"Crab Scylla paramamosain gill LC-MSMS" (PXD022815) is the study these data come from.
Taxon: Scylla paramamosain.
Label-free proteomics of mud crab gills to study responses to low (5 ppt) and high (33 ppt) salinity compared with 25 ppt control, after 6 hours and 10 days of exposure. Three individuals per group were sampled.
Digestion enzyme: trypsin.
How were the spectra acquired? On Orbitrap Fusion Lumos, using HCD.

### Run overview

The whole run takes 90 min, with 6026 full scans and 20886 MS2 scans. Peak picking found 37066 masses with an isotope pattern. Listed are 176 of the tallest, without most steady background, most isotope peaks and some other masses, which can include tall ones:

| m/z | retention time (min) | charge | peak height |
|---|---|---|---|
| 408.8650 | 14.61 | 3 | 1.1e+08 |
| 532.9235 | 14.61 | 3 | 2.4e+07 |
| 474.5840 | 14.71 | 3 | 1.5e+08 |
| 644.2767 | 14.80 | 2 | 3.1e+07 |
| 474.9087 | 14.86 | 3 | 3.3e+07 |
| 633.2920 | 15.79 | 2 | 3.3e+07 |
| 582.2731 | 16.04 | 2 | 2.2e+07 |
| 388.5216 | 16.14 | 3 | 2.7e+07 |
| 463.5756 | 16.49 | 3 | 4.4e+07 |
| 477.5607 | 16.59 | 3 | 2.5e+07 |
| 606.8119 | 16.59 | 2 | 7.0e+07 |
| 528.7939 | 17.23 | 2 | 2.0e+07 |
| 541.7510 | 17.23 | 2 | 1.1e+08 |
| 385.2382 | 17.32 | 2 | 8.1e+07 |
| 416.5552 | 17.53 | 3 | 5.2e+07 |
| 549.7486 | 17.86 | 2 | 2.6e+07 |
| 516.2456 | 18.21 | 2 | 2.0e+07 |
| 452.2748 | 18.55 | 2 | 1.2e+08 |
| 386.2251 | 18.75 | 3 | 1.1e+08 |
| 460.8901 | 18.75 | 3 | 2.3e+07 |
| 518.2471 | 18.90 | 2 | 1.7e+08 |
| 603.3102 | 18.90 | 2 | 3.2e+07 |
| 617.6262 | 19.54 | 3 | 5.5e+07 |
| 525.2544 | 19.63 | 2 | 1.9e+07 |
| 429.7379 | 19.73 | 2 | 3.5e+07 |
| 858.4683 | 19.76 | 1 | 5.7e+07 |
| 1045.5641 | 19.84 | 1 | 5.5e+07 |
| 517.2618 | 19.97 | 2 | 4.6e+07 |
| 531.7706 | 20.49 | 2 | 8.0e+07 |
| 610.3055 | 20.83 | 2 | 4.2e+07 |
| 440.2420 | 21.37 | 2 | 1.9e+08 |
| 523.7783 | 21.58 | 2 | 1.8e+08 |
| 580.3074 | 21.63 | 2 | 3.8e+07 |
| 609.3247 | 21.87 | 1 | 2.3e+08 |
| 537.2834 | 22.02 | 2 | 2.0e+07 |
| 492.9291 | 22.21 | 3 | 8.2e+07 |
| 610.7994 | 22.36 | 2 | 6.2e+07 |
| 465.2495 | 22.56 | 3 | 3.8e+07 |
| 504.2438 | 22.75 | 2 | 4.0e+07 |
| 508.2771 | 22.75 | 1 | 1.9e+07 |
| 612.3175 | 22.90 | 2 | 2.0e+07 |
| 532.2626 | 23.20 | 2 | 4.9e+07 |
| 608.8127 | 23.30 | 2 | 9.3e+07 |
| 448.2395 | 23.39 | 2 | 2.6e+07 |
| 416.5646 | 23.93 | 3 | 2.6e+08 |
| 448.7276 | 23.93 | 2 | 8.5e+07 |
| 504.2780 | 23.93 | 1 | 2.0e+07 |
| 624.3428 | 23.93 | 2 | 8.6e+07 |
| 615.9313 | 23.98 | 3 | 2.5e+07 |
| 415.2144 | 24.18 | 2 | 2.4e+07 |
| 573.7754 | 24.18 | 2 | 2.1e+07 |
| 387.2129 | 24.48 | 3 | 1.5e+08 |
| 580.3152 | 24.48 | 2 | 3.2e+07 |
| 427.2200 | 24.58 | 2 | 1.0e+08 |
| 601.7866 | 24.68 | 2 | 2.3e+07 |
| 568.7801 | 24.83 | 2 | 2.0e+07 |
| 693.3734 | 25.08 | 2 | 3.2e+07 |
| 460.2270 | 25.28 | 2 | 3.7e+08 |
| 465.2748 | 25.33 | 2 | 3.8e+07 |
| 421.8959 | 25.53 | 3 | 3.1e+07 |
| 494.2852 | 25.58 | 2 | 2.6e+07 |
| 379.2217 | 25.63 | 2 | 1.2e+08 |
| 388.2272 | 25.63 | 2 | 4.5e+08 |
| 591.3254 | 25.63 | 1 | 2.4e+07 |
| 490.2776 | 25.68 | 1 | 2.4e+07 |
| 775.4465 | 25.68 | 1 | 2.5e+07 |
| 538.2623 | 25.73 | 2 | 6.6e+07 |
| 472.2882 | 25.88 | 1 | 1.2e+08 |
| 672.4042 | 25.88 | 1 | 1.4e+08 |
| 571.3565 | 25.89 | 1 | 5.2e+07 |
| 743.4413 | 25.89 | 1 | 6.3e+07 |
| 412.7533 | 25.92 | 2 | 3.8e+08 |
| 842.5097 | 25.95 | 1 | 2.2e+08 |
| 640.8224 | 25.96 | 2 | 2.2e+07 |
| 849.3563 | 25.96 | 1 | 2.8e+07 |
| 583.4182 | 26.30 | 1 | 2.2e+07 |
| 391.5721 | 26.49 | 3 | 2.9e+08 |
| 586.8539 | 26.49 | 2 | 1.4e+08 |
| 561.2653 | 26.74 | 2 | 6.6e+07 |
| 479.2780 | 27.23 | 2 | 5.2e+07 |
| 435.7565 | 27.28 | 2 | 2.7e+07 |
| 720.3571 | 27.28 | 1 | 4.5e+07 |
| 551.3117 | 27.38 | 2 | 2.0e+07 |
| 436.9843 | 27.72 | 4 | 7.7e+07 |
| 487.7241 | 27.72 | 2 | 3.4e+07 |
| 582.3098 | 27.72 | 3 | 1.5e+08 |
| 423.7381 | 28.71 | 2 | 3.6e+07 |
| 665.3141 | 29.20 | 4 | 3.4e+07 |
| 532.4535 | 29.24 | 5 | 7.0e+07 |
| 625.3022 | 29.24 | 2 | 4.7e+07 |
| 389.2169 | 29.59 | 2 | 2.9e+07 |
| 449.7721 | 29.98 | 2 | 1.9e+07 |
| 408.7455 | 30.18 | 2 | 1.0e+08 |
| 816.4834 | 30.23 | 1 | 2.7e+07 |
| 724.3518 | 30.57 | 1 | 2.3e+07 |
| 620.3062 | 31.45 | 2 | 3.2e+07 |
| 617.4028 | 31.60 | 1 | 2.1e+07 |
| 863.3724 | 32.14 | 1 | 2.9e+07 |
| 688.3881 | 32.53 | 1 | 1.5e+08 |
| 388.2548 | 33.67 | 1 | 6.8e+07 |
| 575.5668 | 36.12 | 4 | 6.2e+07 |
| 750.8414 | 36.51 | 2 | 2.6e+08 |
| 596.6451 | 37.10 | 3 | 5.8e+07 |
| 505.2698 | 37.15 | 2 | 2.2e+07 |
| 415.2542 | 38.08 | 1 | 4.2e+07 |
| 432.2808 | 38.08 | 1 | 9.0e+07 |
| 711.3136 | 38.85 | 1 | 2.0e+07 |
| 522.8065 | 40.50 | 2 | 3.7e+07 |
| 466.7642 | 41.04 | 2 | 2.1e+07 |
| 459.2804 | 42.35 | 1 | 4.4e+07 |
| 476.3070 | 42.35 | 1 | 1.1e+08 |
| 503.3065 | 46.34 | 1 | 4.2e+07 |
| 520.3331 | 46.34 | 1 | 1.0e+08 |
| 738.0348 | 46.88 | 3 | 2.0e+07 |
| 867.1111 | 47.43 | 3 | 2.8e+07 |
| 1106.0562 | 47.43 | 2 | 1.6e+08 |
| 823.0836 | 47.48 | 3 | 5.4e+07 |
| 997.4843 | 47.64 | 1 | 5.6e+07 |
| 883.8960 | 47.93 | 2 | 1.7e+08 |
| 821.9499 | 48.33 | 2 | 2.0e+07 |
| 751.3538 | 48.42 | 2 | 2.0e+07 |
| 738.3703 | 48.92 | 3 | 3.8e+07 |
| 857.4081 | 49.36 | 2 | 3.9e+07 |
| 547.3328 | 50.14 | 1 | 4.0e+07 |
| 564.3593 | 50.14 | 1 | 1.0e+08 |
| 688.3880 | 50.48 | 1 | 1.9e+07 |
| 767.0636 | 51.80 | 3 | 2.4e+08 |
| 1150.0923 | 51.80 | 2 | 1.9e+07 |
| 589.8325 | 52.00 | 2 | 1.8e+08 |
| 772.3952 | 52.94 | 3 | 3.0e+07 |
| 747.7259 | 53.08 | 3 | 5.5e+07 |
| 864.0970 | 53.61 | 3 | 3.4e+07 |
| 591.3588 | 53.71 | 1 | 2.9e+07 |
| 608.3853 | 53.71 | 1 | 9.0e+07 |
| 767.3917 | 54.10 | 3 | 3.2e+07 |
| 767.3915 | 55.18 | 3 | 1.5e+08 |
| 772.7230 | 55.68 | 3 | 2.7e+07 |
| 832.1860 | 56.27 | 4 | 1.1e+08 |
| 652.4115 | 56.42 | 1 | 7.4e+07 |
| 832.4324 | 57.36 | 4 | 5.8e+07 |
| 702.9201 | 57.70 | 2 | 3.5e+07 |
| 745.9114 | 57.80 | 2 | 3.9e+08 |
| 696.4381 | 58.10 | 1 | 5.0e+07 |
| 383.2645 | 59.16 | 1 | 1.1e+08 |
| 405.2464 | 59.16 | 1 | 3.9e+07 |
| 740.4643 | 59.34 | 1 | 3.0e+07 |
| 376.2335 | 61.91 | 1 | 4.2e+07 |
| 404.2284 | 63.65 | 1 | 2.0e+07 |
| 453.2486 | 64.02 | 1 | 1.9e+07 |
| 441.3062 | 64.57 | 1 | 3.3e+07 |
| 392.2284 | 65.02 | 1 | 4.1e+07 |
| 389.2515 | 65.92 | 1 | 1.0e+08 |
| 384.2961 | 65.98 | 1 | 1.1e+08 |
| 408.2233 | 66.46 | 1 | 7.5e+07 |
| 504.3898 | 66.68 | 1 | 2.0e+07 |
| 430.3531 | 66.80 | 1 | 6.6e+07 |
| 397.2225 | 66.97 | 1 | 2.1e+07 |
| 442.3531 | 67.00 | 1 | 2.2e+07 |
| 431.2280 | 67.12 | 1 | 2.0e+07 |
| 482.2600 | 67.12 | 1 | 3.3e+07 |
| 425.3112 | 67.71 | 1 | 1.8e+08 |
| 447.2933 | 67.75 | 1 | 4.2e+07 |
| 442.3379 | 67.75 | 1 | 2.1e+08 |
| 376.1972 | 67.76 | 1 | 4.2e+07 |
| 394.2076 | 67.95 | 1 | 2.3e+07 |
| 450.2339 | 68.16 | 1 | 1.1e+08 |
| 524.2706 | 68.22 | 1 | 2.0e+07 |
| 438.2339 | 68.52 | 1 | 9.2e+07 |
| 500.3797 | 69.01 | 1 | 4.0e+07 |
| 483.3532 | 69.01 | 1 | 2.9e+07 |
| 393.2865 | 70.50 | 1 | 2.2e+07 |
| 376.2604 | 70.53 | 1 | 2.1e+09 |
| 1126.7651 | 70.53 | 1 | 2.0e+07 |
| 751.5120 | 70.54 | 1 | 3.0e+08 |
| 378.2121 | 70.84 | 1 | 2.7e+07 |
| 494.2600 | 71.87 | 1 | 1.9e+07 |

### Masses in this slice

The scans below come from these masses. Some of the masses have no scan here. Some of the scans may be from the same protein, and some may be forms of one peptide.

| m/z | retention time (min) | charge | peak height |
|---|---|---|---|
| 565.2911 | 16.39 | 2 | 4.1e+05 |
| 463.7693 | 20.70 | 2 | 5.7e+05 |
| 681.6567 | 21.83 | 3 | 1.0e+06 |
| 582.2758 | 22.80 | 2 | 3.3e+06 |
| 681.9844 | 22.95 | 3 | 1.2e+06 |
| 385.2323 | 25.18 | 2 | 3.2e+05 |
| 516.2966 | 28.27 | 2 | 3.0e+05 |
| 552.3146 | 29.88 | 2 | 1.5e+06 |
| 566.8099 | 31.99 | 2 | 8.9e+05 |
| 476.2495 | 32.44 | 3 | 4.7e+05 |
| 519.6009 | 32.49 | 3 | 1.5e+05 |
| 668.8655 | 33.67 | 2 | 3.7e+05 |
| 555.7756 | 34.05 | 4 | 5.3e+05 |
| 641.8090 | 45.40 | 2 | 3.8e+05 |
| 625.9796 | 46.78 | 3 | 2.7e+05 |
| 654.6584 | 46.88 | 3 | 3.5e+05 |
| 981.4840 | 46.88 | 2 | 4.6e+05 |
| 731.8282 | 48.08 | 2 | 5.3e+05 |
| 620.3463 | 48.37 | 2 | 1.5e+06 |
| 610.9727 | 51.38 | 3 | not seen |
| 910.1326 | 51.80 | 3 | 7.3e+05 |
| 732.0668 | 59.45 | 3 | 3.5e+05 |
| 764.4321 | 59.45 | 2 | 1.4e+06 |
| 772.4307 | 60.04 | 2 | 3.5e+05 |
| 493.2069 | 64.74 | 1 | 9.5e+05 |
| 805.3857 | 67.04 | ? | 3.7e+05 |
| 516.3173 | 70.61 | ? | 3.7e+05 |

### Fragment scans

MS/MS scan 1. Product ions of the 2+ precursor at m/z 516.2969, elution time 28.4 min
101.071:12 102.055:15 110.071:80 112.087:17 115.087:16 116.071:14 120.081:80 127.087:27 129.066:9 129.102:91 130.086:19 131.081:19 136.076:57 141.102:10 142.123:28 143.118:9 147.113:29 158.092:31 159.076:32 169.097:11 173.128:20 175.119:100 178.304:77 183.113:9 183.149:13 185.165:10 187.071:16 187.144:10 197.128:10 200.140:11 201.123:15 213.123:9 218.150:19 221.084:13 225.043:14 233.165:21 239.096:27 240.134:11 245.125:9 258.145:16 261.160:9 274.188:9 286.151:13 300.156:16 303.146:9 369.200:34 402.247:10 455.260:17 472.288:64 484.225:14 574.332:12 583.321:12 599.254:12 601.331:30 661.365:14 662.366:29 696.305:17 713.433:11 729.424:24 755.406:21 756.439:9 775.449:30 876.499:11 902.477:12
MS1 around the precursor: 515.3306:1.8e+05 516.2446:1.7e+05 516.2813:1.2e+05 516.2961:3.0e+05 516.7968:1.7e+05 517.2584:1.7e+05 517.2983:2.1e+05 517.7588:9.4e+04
Marked peaks: 175.12 is y1 +R, 574.33 is y5, 661.37 is y6 +S, 159.08 is b2 +SA, 258.15 is b3 +V, 158.09 is y1-NH3, 286.15 is y2-NH3, 756.44 is y7-H2O, 240.13 is b3-H2O, 131.08 is a2, 101.07 is immonium Q, 112.09 is immonium R-NH3
Rank 1: SAVLSSLAQR [good]

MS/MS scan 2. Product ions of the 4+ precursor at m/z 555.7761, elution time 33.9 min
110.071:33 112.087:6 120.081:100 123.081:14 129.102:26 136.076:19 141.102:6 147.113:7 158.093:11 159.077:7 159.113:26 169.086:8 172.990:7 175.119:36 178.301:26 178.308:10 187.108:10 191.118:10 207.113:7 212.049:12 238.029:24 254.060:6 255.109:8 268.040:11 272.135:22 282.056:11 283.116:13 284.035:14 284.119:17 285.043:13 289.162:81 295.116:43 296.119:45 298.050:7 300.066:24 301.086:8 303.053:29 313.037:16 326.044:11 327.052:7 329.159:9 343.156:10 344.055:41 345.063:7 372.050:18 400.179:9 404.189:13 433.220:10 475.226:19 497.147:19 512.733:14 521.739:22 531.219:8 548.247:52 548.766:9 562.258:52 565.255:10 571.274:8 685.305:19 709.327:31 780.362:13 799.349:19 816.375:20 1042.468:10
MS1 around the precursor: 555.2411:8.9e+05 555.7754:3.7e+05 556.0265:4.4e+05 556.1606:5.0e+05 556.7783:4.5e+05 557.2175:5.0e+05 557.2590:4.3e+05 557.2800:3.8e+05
Marked peaks: 175.12 is y1 +R, 289.16 is y2 +N, 404.19 is y3 +D, 475.23 is y4 +A, 562.26 is y5 +S, 709.33 is y6 +F, 780.36 is y7 +A, 433.22 is b3 +RFE, 548.25 is b4 +D, 685.31 is b5 +H, 343.16 is b5++, 799.35 is b6 +N, 400.18 is b6++, 1042.47 is b8 +KD, 521.74 is b8++, 571.27 is b9++ +V, 158.09 is y1-NH3, 272.14 is y2-NH3, 531.22 is b4-NH3, 512.73 is b8-H2O++, 159.08 is int(SA), 159.11 is int(SV-CO), 187.11 is int(SV), 110.07 is immonium H, 112.09 is immonium R-NH3, 120.08 is immonium F
Rank 1: RFEDHNKDVLSVAFSADNR [firm]

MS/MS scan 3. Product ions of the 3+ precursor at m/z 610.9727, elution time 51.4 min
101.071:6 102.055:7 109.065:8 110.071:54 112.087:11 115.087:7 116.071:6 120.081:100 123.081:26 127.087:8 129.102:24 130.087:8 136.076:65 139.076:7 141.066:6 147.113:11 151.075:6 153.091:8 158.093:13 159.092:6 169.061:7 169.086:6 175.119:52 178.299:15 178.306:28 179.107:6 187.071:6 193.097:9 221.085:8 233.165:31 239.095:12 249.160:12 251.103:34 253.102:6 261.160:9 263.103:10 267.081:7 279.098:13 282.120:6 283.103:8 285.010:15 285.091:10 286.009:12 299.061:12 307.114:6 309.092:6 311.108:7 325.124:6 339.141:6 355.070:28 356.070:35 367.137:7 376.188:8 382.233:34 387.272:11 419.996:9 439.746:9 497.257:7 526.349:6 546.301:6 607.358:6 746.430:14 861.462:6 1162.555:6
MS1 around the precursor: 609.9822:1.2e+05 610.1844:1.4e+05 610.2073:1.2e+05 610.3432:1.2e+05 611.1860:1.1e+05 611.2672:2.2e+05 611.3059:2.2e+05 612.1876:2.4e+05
Marked peaks: 175.12 is y1 +R, 387.27 is y3 +IV, 382.23 is y6++ +GYR, 439.75 is y7++ +D, 497.26 is y8++ +D, 261.16 is b2 +LF, 376.19 is b3 +D, 158.09 is y1-NH3, 526.35 is y4-NH3, 746.43 is y6-NH3, 861.46 is y7-NH3, 1162.56 is y10-NH3, 233.17 is a2, 112.09 is immonium R-NH3, 120.08 is immonium F, 136.08 is immonium Y
Rank 1: LFDYIADDDGYRIVR [firm]

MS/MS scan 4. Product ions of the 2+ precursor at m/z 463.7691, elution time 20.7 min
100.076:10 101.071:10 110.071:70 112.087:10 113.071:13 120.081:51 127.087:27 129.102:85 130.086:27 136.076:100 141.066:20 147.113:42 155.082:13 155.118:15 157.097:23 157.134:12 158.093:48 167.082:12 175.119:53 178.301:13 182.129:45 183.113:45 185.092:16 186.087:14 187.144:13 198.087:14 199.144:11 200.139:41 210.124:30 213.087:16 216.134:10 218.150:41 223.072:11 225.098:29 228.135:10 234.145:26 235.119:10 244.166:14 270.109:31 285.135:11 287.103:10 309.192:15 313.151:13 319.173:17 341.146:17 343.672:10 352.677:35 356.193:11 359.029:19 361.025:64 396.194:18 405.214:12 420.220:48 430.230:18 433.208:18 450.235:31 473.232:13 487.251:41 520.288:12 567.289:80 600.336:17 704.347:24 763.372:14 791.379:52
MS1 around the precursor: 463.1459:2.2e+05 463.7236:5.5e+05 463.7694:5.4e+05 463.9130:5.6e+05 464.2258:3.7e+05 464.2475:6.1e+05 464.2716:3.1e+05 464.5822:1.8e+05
Marked peaks: 147.11 is y1 +K, 218.15 is y2 +A, 430.23 is y4 +PD, 487.25 is y5 +G, 600.34 is y6 +L, 228.14 is b2 +QV, 129.10 is y1-H2O, 130.09 is y1-NH3, 210.12 is b2-H2O, 309.19 is b3-H2O, 101.07 is a1, 200.14 is a2
Rank 1: QVVLGPDAK [firm]

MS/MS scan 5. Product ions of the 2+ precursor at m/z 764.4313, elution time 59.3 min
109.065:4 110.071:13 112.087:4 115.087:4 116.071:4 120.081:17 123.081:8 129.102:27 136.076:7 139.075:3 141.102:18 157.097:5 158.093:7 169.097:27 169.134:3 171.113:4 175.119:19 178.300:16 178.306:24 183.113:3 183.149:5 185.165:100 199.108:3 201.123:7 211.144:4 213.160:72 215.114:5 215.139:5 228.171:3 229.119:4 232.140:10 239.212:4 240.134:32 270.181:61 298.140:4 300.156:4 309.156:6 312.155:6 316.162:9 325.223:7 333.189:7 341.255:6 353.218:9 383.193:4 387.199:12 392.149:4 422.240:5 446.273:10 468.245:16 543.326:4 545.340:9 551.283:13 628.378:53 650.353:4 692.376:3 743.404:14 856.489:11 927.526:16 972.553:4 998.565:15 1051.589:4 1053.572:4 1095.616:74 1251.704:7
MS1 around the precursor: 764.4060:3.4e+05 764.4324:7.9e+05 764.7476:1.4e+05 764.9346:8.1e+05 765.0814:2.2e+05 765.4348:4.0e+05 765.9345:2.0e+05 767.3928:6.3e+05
Marked peaks: 175.12 is y1 +R, 232.14 is y2 +G, 333.19 is y3 +T, 446.27 is y4 +L, 545.34 is y5 +V, 692.38 is y6 +M(+15.99), 213.16 is b2 +LV, 270.18 is b3 +G, 158.09 is y1-NH3, 215.11 is y2-NH3, 316.16 is y3-NH3, 628.38 is y6-CH4SO, 743.40 is y7-CH4SO, 856.49 is y8-CH4SO, 927.53 is y9-CH4SO, 998.57 is y10-CH4SO, 1095.62 is y11-CH4SO, 1251.70 is y13-CH4SO, 185.17 is a2, 240.13 is int(PAA), 300.16 is int(ALD), 353.22 is int(VGVP), 468.25 is int(PAALD), 112.09 is immonium R-NH3
Rank 1: LVGVPAALDM(+15.99)VLTGR [firm]

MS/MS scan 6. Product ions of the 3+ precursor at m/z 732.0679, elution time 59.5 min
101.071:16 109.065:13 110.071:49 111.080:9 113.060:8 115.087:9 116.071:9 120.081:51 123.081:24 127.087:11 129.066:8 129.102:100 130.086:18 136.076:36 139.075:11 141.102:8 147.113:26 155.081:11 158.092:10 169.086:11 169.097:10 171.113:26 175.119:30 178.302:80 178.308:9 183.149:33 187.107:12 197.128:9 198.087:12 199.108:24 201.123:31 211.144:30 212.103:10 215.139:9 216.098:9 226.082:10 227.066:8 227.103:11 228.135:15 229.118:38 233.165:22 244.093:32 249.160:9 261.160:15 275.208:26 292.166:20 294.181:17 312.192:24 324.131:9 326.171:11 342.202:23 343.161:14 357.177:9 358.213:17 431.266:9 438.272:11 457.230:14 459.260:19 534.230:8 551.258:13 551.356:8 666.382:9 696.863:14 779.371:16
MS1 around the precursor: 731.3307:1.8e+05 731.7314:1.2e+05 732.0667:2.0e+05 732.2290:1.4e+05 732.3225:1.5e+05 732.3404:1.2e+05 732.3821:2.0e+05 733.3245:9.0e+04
Marked peaks: 147.11 is y1 +K, 275.21 is y2 +K, 438.27 is y3 +Y, 551.36 is y4 +L, 666.38 is y5 +D, 199.11 is b2 +TP, 312.19 is b3 +I, 459.26 is b4 +F, 129.10 is y1-H2O, 130.09 is y1-NH3, 294.18 is b3-H2O, 171.11 is a2, 431.27 is a4, 198.09 is int(GSA-H2O), 216.10 is int(GSA), 244.09 is int(AGD), 342.20 is int(DII), 343.16 is int(DVQ), 357.18 is int(QDI), 358.21 is int(PIF), 457.23 is int(DIID), 101.07 is immonium Q, 120.08 is immonium F, 136.08 is immonium Y
Rank 1: TPIFLGSAGDVQDIIDLYKK at M+1 [good]

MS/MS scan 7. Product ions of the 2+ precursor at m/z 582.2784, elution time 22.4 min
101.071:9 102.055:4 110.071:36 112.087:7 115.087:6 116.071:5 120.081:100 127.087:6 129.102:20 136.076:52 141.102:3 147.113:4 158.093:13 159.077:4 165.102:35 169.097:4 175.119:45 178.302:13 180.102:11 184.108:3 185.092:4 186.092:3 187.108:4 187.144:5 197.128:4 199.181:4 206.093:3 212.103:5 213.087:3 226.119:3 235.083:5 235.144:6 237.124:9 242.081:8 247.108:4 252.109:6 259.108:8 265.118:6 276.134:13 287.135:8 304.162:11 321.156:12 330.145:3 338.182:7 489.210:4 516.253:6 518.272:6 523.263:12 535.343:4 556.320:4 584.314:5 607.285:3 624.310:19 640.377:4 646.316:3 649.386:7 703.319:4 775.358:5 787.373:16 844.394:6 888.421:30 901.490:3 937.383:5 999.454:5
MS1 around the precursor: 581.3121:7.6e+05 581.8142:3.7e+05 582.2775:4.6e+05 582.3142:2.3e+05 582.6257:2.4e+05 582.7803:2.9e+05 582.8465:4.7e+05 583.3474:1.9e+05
Marked peaks: 175.12 is y1 +R, 338.18 is y2 +Y, 523.26 is y4 +GQ, 624.31 is y5 +T, 787.37 is y6 +Y, 888.42 is y7 +T, 276.13 is b2 +FQ, 158.09 is y1-NH3, 321.16 is y2-NH3, 607.29 is y5-NH3, 999.45 is y8-NH3, 259.11 is b2-NH3, 159.08 is int(TG), 237.12 is int(TY-CO), 247.11 is int(TY-H2O), 265.12 is int(TY), 287.14 is int(TGQ), 101.07 is immonium Q, 112.09 is immonium R-NH3, 120.08 is immonium F, 136.08 is immonium Y
Rank 1: FQTYTGQYR [firm]

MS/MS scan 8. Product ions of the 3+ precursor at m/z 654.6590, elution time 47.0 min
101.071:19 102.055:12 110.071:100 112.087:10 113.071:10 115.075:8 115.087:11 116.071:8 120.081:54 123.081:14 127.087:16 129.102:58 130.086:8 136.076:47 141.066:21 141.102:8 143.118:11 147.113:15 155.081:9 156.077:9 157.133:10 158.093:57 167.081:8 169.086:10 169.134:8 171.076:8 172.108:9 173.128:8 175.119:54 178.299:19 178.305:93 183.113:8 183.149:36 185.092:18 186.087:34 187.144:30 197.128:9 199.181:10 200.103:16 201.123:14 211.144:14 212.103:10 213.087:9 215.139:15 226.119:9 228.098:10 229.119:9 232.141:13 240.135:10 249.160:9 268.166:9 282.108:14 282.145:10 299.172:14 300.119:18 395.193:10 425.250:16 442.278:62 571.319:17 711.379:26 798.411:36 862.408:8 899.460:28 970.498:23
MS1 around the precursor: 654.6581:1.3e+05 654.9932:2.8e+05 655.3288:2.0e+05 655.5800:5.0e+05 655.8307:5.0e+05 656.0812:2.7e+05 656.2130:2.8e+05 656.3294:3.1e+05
Marked peaks: 175.12 is y1 +R, 232.14 is y2 +G, 442.28 is y4 +PI, 571.32 is y5 +E, 862.41 is y8 +SGM(+15.99), 186.09 is b2 +NA, 299.17 is b3 +L, 425.25 is y4-NH3, 711.38 is y7-CH4SO, 798.41 is y8-CH4SO, 899.46 is y9-CH4SO, 970.50 is y10-CH4SO, 282.15 is b3-NH3, 158.09 is a2, 268.17 is int(PIG), 101.07 is immonium Q, 102.06 is immonium E, 112.09 is immonium R-NH3
Rank 1: NALDTTLAQATSGM(+15.99)EPIGR [good]

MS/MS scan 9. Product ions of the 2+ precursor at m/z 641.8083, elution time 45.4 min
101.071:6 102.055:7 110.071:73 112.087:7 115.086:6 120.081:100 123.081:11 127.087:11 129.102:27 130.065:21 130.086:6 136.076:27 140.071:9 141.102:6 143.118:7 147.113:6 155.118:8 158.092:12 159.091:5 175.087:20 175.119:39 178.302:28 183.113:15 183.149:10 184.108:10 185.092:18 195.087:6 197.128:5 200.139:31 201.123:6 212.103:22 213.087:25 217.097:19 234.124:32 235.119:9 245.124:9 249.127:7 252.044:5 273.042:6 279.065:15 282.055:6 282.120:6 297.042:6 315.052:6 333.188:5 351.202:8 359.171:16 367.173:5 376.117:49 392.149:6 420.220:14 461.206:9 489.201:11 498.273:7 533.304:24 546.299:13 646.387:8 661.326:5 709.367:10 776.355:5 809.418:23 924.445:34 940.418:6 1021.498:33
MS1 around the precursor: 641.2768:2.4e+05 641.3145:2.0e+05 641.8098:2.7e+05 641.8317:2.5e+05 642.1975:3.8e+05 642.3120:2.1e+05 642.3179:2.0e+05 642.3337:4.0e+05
Marked peaks: 175.12 is y1 +R, 333.19 is y3 +AS, 420.22 is y4 +S, 533.30 is y5 +L, 646.39 is y6 +I, 809.42 is y7 +M(+31.99), 924.45 is y8 +D, 1021.50 is y9 +P, 359.17 is b3 +NFP, 158.09 is y1-NH3, 245.12 is y2-NH3, 234.12 is a2, 376.12 is int(PDM(+31.99)), 392.15 is int(DM(+31.99)I), 489.20 is int(PDM(+31.99)I), 112.09 is immonium R-NH3, 120.08 is immonium F
Rank 1: NFPDM(+31.99)ILSASR [good]

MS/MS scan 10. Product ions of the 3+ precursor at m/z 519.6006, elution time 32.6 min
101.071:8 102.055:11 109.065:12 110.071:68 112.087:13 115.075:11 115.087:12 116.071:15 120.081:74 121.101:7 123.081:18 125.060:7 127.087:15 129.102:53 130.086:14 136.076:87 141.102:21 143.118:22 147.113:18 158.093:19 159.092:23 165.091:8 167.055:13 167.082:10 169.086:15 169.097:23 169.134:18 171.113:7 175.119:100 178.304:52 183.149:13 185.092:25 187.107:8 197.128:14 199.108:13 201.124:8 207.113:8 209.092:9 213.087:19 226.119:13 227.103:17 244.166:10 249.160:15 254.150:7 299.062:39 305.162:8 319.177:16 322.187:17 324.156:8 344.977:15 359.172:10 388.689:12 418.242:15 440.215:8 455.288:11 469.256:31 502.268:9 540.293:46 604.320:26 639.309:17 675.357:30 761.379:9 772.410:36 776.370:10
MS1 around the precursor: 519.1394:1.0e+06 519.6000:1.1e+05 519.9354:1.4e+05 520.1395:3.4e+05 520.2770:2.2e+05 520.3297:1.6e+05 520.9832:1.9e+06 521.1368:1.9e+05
Marked peaks: 175.12 is y1 +R, 418.24 is y4 +SGV, 604.32 is y5 +W, 675.36 is y6 +A, 772.41 is y7 +P, 158.09 is y1-NH3, 324.16 is int(PEP), 102.06 is immonium E, 112.09 is immonium R-NH3, 120.08 is immonium F, 159.09 is immonium W
Rank 1: FKDPEPAPAWSGVR [good]

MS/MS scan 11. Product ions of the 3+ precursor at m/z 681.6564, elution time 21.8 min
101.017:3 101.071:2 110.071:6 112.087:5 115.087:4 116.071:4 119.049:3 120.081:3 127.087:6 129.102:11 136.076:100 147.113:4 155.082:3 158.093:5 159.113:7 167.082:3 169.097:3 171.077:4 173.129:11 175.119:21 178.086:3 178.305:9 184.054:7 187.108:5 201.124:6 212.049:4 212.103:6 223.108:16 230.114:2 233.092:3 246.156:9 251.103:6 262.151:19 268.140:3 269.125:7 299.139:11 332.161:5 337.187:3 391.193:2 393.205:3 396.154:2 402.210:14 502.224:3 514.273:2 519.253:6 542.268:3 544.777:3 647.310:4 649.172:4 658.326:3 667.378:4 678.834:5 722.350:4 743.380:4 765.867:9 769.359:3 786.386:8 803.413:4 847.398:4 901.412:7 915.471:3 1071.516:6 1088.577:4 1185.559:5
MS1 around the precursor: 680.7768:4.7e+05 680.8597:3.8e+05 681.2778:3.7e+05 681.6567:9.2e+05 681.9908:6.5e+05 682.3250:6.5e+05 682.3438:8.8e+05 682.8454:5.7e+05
Marked peaks: 175.12 is y1 +R, 262.15 is y2 +S, 391.19 is y3 +E, 519.25 is y4 +Q, 803.41 is y6 +QR, 402.21 is y6++, 544.78 is y9++ +GLD, 678.83 is y12++ +GPN, 722.35 is y13++ +S, 765.87 is y14++ +S, 847.40 is y15++ +Y, 187.11 is b2 +VS, 158.09 is y1-NH3, 502.22 is y4-NH3, 658.33 is y5-NH3, 786.39 is y6-NH3, 393.21 is y6-H2O++, 901.41 is y7-NH3, 1071.52 is y9-NH3, 1185.56 is y10-NH3, 169.10 is b2-H2O, 332.16 is b3-H2O, 159.11 is a2, 127.09 is int(GP-CO), 155.08 is int(GP), 212.10 is int(PN), 223.11 is int(SY-CO), 233.09 is int(SY-H2O), 251.10 is int(SY), 269.13 is int(GPN), 542.27 is int(QRQE), 101.07 is immonium Q, 112.09 is immonium R-NH3, 136.08 is immonium Y
Rank 1: VSYYSSGPNGLDQRQESR [firm]

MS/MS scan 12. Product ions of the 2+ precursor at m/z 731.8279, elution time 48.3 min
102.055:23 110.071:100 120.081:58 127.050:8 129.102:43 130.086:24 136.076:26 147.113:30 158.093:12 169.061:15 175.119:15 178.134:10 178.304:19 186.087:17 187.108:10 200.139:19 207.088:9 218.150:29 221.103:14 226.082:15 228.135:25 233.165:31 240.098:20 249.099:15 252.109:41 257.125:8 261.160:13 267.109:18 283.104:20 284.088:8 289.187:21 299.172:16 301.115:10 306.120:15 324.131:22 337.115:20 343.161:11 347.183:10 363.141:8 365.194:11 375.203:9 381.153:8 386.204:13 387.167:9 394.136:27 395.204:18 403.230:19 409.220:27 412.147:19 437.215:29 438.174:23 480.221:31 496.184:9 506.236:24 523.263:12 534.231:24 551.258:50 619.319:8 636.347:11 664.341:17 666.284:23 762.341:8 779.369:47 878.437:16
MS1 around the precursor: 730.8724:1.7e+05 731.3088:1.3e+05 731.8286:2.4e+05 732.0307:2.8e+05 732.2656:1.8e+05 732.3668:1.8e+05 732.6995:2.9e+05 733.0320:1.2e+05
Marked peaks: 175.12 is y1 +R, 395.20 is y3 +GY, 261.16 is b2 +LF, 158.09 is y1-NH3, 666.28 is y11-H2O++, 233.17 is a2, 120.08 is immonium F, 136.08 is immonium Y
Rank 1: LFDYIADDDGYR [good]

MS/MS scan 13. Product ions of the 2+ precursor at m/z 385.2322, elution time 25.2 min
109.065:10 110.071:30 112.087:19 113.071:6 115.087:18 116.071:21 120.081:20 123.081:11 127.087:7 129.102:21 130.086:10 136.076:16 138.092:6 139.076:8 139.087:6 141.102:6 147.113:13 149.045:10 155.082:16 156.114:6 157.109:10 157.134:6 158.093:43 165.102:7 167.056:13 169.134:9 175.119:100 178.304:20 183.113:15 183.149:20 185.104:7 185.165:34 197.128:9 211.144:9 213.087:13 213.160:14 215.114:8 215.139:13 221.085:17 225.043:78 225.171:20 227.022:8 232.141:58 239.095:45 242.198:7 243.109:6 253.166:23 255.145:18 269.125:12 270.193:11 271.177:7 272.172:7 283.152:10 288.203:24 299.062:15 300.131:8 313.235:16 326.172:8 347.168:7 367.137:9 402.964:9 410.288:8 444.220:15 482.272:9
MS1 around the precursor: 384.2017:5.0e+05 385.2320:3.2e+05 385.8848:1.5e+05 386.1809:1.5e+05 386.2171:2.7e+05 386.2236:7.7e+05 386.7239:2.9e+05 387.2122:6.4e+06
Marked peaks: 175.12 is y1 +R, 232.14 is y2 +G, 347.17 is y3 +D, 444.22 is y4 +P, 213.16 is b2 +VL, 157.11 is y1-H2O, 158.09 is y1-NH3, 215.11 is y2-NH3, 185.17 is a2, 326.17 is int(LPD), 112.09 is immonium R-NH3
Rank 1: VLLPDGR [good]

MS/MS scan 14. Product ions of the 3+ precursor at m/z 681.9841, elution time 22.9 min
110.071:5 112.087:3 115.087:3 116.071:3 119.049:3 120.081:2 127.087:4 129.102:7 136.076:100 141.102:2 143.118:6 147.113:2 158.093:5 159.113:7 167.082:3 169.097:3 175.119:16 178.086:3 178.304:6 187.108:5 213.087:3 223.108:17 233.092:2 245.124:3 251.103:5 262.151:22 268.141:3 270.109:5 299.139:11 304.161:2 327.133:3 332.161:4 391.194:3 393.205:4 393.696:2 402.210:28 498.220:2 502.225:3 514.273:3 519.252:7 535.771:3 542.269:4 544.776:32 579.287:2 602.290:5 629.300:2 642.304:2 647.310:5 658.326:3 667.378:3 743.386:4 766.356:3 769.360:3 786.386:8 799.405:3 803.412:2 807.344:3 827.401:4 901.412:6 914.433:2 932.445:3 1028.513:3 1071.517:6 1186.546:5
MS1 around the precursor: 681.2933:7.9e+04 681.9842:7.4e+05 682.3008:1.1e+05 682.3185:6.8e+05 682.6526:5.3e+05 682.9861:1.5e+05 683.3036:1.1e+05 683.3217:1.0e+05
Relative to scan 11, this peptide measures about 0.98 Da heavier. Recurring here: scan 11's b2, y1, y2, y3, y4, y6, y6++ and y9++. Shifted by that mass, divided by the ion's charge: scan 11's y14++ to 766.36.
Marked peaks: 175.12 is y1 +R, 262.15 is y2 +S, 391.19 is y3 +E, 519.25 is y4 +Q, 803.41 is y6 +QR, 402.21 is y6++, 544.78 is y9++ +GLD, 602.29 is y10++ +N(+0.98), 766.36 is y14++, 187.11 is b2 +VS, 158.09 is y1-NH3, 245.12 is y2-NH3, 502.23 is y4-NH3, 658.33 is y5-NH3, 786.39 is y6-NH3, 393.21 is y6-H2O++, 393.70 is y6-NH3++, 901.41 is y7-NH3, 1071.52 is y9-NH3, 535.77 is y9-H2O++, 1186.55 is y10-NH3, 642.30 is y11-NH3++, 169.10 is b2-H2O, 332.16 is b3-H2O, 159.11 is a2, 213.09 is int(PN(+0.98)), 223.11 is int(SY-CO), 233.09 is int(SY-H2O), 251.10 is int(SY), 270.11 is int(GPN(+0.98)), 299.14 is int(YY-CO), 327.13 is int(YY), 498.22 is int(PN(+0.98)GLD), 542.27 is int(QRQE), 112.09 is immonium R-NH3, 136.08 is immonium Y
Rank 1: VSYYSSGPN(+0.98)GLDQRQESR [firm]

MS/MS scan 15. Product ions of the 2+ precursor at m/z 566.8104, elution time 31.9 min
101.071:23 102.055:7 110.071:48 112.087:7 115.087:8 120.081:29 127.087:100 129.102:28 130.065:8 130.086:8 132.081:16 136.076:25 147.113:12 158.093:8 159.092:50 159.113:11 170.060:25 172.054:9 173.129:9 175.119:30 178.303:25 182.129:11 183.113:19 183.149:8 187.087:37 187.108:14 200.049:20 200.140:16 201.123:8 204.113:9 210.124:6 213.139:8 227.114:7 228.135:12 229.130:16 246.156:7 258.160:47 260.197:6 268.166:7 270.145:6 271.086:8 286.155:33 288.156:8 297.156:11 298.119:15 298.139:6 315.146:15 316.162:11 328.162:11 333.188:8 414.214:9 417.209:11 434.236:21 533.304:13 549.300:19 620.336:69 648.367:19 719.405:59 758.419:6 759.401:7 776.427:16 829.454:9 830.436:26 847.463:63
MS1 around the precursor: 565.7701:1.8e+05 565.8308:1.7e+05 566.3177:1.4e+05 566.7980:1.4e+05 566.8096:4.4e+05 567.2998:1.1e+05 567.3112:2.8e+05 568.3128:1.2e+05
Marked peaks: 246.16 is y2 +RA, 333.19 is y3 +S, 434.24 is y4 +T, 533.30 is y5 +V, 620.34 is y6 +S, 719.41 is y7 +V, 847.46 is y8 +Q, 286.16 is b2 +VW, 414.21 is b3 +Q, 229.13 is y2-NH3, 316.16 is y3-NH3, 417.21 is y4-NH3, 829.45 is y8-H2O, 830.44 is y8-NH3, 258.16 is a2, 270.15 is int(SVT-H2O), 288.16 is int(SVT), 101.07 is immonium Q, 112.09 is immonium R-NH3, 159.09 is immonium W
Rank 1: VWQVSVTSRA [firm]

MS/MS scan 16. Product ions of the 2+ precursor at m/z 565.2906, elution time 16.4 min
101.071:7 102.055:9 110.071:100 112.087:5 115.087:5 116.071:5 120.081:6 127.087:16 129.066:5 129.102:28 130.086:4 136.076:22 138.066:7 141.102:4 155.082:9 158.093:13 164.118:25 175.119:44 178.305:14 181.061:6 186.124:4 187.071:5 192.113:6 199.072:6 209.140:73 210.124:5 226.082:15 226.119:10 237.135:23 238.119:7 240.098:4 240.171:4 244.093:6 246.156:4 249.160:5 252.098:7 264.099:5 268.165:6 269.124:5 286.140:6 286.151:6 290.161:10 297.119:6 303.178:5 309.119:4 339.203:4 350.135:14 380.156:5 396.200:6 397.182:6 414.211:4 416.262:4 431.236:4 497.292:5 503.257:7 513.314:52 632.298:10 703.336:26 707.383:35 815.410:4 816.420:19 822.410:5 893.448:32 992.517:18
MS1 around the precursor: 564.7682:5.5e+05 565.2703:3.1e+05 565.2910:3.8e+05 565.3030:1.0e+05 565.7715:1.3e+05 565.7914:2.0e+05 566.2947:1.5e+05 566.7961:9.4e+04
Marked peaks: 175.12 is y1 +R, 303.18 is y2 +Q, 431.24 is y3 +Q, 707.38 is y5 +YI, 822.41 is y6 +D, 893.45 is y7 +A, 992.52 is y8 +V, 237.14 is b2 +HV, 414.21 is b7++, 158.09 is y1-NH3, 286.15 is y2-NH3, 290.16 is b3-H2O, 209.14 is a2, 187.07 is int(AD), 286.14 is int(VAD), 350.14 is int(ADY), 101.07 is immonium Q, 110.07 is immonium H, 112.09 is immonium R-NH3, 136.08 is immonium Y
Rank 1: HVADYIQQR [firm]

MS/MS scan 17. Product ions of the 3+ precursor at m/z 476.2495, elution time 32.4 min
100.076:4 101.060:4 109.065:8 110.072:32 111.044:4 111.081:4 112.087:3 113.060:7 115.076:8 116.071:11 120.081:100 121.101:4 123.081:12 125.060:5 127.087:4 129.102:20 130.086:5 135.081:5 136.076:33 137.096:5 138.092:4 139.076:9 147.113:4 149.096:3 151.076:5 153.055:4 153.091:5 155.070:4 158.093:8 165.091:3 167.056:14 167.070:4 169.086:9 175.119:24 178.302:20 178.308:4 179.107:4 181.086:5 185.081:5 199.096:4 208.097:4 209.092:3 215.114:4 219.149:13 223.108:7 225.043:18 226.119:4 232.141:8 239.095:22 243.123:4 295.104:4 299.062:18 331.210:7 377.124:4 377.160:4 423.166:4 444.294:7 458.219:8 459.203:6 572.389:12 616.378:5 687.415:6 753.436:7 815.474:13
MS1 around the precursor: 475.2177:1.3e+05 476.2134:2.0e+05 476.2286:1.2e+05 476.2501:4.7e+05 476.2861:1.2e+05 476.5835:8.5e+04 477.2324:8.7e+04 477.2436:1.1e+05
Marked peaks: 175.12 is y1 +R, 232.14 is y2 +G, 331.21 is y3 +V, 444.29 is y4 +L, 572.39 is y5 +K, 687.42 is y6 +D, 815.47 is y8 +GA, 158.09 is y1-NH3, 215.11 is y2-NH3, 219.15 is a2, 112.09 is immonium R-NH3, 120.08 is immonium F, 136.08 is immonium Y
Rank 1: FVDSYGADKLVGR [firm]

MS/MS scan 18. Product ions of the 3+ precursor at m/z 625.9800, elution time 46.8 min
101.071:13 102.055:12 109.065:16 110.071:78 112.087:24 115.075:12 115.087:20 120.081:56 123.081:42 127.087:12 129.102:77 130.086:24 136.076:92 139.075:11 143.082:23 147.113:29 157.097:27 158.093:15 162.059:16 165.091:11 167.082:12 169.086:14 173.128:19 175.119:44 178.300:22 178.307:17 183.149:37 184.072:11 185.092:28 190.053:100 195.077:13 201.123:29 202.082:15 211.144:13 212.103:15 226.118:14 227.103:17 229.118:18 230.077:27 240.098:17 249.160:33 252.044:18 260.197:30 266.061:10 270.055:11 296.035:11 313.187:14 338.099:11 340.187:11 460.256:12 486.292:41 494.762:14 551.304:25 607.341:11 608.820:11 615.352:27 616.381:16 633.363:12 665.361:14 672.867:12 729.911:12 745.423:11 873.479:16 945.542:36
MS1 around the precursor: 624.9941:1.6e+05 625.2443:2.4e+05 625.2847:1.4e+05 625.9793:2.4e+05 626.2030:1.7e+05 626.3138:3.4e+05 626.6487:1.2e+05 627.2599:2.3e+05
Marked peaks: 147.11 is y1 +K, 260.20 is y2 +L, 616.38 is y5 +AER, 745.42 is y6 +E, 873.48 is y7 +Q, 615.35 is y10++ +SLR, 672.87 is y11++ +D, 190.05 is b1 +(+42.01)-M(+15.99), 129.10 is y1-H2O, 130.09 is y1-NH3, 240.10 is b2-CH4SO, 162.06 is a1, 101.07 is immonium Q, 102.06 is immonium E, 112.09 is immonium R-NH3
Rank 1: (+42.01)-M(+15.99)NDLDSLRQEAERLK [firm]

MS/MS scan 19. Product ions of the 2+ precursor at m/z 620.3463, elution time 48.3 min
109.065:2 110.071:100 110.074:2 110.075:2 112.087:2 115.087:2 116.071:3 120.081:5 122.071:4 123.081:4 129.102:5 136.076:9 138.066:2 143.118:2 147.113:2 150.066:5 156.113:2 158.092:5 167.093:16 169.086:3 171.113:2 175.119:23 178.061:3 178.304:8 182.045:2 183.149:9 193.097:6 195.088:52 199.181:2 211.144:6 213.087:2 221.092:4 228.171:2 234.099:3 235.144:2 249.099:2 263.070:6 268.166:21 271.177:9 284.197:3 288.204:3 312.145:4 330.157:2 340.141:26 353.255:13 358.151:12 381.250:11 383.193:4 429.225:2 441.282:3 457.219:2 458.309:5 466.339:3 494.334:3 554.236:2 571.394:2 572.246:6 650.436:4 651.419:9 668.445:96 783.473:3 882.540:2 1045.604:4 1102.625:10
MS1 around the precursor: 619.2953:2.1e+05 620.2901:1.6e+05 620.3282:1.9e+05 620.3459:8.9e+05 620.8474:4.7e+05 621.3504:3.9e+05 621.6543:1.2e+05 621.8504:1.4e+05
Marked peaks: 175.12 is y1 +R, 288.20 is y2 +L, 458.31 is y4 +GI, 571.39 is y5 +L, 668.45 is y6 +P, 783.47 is y7 +D, 882.54 is y8 +V, 1045.60 is y9 +Y, 1102.63 is y10 +G, 195.09 is b2 +HG, 358.15 is b3 +Y, 457.22 is b4 +V, 572.25 is b5 +D, 158.09 is y1-NH3, 271.18 is y2-NH3, 441.28 is y4-NH3, 651.42 is y6-NH3, 340.14 is b3-H2O, 554.24 is b5-H2O, 167.09 is a2, 330.16 is a3, 429.23 is a4, 143.12 is int(LG-CO), 171.11 is int(LG), 183.15 is int(PL-CO), 193.10 is int(GY-CO), 211.14 is int(PL), 213.09 is int(DP), 221.09 is int(GY), 268.17 is int(PLG), 284.20 is int(LGI), 381.25 is int(PLGI), 383.19 is int(DPLG), 494.33 is int(PLGIL), 110.07 is immonium H, 112.09 is immonium R-NH3, 136.08 is immonium Y
Rank 1: HGYVDPLGILR [firm]

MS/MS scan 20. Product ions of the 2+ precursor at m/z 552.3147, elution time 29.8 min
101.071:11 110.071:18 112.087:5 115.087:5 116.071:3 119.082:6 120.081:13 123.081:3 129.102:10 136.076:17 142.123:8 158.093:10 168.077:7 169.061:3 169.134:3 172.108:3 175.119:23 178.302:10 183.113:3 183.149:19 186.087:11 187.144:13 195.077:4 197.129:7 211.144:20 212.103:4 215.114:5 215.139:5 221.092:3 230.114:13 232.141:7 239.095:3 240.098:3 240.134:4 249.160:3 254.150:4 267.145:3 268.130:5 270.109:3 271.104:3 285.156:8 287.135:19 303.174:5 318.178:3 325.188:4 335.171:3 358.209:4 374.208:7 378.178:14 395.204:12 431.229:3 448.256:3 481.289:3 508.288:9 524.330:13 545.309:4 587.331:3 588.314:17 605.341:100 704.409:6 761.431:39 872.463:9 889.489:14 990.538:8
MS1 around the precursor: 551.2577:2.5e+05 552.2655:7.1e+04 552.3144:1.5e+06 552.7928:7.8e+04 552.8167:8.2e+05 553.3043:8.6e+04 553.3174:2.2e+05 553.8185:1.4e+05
Marked peaks: 175.12 is y1 +R, 232.14 is y2 +G, 395.20 is y3 +Y, 508.29 is y4 +L, 605.34 is y5 +P, 303.17 is y5++, 704.41 is y6 +V, 761.43 is y7 +G, 889.49 is y8 +Q, 990.54 is y9 +T, 215.14 is b2 +IT, 158.09 is y1-NH3, 215.11 is y2-NH3, 378.18 is y3-NH3, 588.31 is y5-NH3, 872.46 is y8-NH3, 197.13 is b2-H2O, 325.19 is b3-H2O, 187.14 is a2, 183.15 is int(PL-CO), 186.09 is int(QG), 211.14 is int(PL), 212.10 is int(TQ-H2O), 221.09 is int(YG), 230.11 is int(TQ), 254.15 is int(GVP), 285.16 is int(QGV), 287.14 is int(TQG), 374.21 is int(PLY), 431.23 is int(PLYG), 101.07 is immonium Q, 112.09 is immonium R-NH3, 136.08 is immonium Y
Rank 1: ITQGVPLYGR [firm]

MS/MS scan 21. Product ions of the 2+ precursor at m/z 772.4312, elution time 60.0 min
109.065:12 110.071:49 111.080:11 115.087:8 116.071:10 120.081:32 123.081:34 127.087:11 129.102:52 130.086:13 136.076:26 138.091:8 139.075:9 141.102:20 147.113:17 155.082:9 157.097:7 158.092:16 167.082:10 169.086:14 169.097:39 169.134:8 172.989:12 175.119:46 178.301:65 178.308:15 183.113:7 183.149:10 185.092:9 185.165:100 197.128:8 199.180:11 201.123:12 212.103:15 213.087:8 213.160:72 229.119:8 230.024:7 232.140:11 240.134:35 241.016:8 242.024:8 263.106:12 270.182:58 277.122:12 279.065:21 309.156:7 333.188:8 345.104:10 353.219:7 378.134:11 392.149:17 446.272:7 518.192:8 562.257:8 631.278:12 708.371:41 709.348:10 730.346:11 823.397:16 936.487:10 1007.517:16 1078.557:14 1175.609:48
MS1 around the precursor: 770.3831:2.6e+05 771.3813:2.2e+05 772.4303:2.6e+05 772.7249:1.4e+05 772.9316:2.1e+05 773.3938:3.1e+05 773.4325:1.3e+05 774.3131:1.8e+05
Relative to scan 5, this peptide measures about 16.00 Da heavier. The peaks in common include that scan's b2, b3, y1, y2, y3 and y4. Moved by the same mass: scan 5's y6 to 708.37.
Marked peaks: 175.12 is y1 +R, 232.14 is y2 +G, 333.19 is y3 +T, 446.27 is y4 +L, 708.37 is y6 +M(+31.99)V, 823.40 is y7 +D, 936.49 is y8 +L, 1007.52 is y9 +A, 1078.56 is y10 +A, 1175.61 is y11 +P, 213.16 is b2 +LV, 270.18 is b3 +G, 158.09 is y1-NH3, 185.17 is a2, 240.13 is int(PAA), 353.22 is int(VGVP), 378.13 is int(DM(+31.99)V), 392.15 is int(LDM(+31.99)), 631.28 is int(PAALDM(+31.99))
Rank 1: LVGVPAALDM(+31.99)VLTGR [good]

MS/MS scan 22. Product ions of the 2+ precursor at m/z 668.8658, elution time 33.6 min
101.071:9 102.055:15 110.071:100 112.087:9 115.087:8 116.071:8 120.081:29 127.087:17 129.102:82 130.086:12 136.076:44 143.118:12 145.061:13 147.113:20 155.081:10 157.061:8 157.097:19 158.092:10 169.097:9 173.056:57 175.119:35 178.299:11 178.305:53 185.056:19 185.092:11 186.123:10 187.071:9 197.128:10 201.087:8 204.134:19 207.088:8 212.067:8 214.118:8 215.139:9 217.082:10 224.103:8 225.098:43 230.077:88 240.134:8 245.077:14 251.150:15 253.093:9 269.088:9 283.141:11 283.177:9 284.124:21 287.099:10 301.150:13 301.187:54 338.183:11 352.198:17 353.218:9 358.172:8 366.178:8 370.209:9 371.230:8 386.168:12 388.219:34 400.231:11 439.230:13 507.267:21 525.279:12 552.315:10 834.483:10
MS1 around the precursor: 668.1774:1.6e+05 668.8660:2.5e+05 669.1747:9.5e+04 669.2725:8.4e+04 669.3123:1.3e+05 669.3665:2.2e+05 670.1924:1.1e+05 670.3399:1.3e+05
Marked peaks: 147.11 is y1 +K, 204.13 is y2 +G, 301.19 is y3 +P, 388.22 is y4 +S, 525.28 is y5 +H, 370.21 is y7++ +TL, 173.06 is b2 +DG, 230.08 is b3 +G, 386.17 is b5 +VG, 129.10 is y1-H2O, 130.09 is y1-NH3, 186.12 is y2-H2O, 283.18 is y3-H2O, 507.27 is y5-H2O, 834.48 is y8-H2O, 212.07 is b3-H2O, 145.06 is a2, 358.17 is a5, 214.12 is int(GGV), 338.18 is int(LHS), 352.20 is int(TLH), 371.23 is int(GVLT), 439.23 is int(TLHS), 110.07 is immonium H
Rank 1: DGGVGVLTLHSPGK [firm]

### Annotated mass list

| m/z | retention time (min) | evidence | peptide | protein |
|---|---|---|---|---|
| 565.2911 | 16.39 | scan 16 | HVADYIQQR | alanine transaminase (A0AAW0TQA2) |
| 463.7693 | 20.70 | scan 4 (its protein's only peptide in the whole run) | QVVLGPDAK | Nucleoplasmin core domain-containing protein (A0AAW0TBZ1) (rests on one peptide) |
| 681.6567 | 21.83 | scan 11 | VSYYSSGPNGLDQRQESR | Uncharacterized protein (A0AAW0U1Y2) |
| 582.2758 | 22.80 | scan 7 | FQTYTGQYR | Uncharacterized protein (A0AAW0U1Y2) |
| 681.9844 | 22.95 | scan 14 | VSYYSSGPN(+0.98)GLDQRQESR | Uncharacterized protein (A0AAW0U1Y2) |
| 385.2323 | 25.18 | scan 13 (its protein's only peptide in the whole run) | VLLPDGR | Pro-resilin (A0AAW0TXU7) (rests on one peptide) |
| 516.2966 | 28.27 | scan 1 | SAVLSSLAQR | alanine transaminase (A0AAW0TQA2) |
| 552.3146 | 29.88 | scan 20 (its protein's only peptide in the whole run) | ITQGVPLYGR | Chitinase (A0AAW0STD4) (rests on one peptide) |
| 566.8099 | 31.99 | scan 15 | VWQVSVTSRA | Small ribosomal subunit protein RACK1 (A0A068CA57) |
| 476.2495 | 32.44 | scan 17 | FVDSYGADKLVGR | Trifunctional enzyme subunit alpha, mitochondrial (A0AAW0SVH0) |
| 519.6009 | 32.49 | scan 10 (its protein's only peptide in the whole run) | FKDPEPAPAWSGVR | Carboxylesterase type B domain-containing protein (A0AAW0TWT9) (rests on one peptide) |
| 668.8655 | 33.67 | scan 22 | DGGVGVLTLHSPGK | Trifunctional enzyme subunit alpha, mitochondrial (A0AAW0SVH0) |
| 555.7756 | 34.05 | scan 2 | RFEDHNKDVLSVAFSADNR | Small ribosomal subunit protein RACK1 (A0A068CA57) |
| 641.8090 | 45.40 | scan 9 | NFPDM(+31.99)ILSASR | Small ribosomal subunit protein RACK1 (A0A068CA57) |
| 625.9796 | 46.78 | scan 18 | (+42.01)-M(+15.99)NDLDSLRQEAERLK | G protein beta 1 (H9C3G7) |
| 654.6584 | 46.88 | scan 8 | NALDTTLAQATSGM(+15.99)EPIGR | G protein beta 1 (H9C3G7) |
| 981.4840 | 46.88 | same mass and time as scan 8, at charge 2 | NALDTTLAQATSGM(+15.99)EPIGR | G protein beta 1 (H9C3G7) |
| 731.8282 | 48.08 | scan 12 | LFDYIADDDGYR | Uncharacterized protein (A0AAW0U1Y2) |
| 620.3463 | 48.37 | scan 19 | HGYVDPLGILR | Uncharacterized protein (A0AAW0U1Y2) |
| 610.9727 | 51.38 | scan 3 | LFDYIADDDGYRIVR | Uncharacterized protein (A0AAW0U1Y2) |
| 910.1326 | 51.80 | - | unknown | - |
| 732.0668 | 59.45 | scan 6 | TPIFLGSAGDVQDIIDLYKK at M+1 | FBP |
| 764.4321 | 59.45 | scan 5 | LVGVPAALDM(+15.99)VLTGR | Trifunctional enzyme subunit alpha, mitochondrial (A0AAW0SVH0) |
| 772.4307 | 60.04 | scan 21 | LVGVPAALDM(+31.99)VLTGR | Trifunctional enzyme subunit alpha, mitochondrial (A0AAW0SVH0) |
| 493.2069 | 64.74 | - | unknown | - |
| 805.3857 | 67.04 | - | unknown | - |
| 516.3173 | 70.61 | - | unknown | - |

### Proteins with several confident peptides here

- Scans 1 and 16: 2 peptides of alanine transaminase (O3P69_008912, A0AAW0TQA2). These scans cover residues 146-154 and 389-398 of its 505 residues.
- Scans 2, 9 and 15: 3 peptides of Small ribosomal subunit protein RACK1 (O3P69_009504, A0A068CA57). These scans cover residues 26-36, 100-118 and 309-318 of its 318 residues.
- Scans 3, 7, 11, 12, 14 and 19: 5 peptides of Uncharacterized protein (O3P69_006335, A0AAW0U1Y2). These scans cover residues 44-52, 77-91 and 263-291 of its 301 residues.
- Scans 5, 17, 21 and 22: 3 peptides of Trifunctional enzyme subunit alpha, mitochondrial (O3P69_019337, A0AAW0SVH0). These scans cover residues 44-57, 187-201 and 717-729 of its 761 residues.
- Scans 8 and 18: 2 peptides of G protein beta 1 (H9C3G7). These scans cover residues 1-15 and 24-42 of its 340 residues.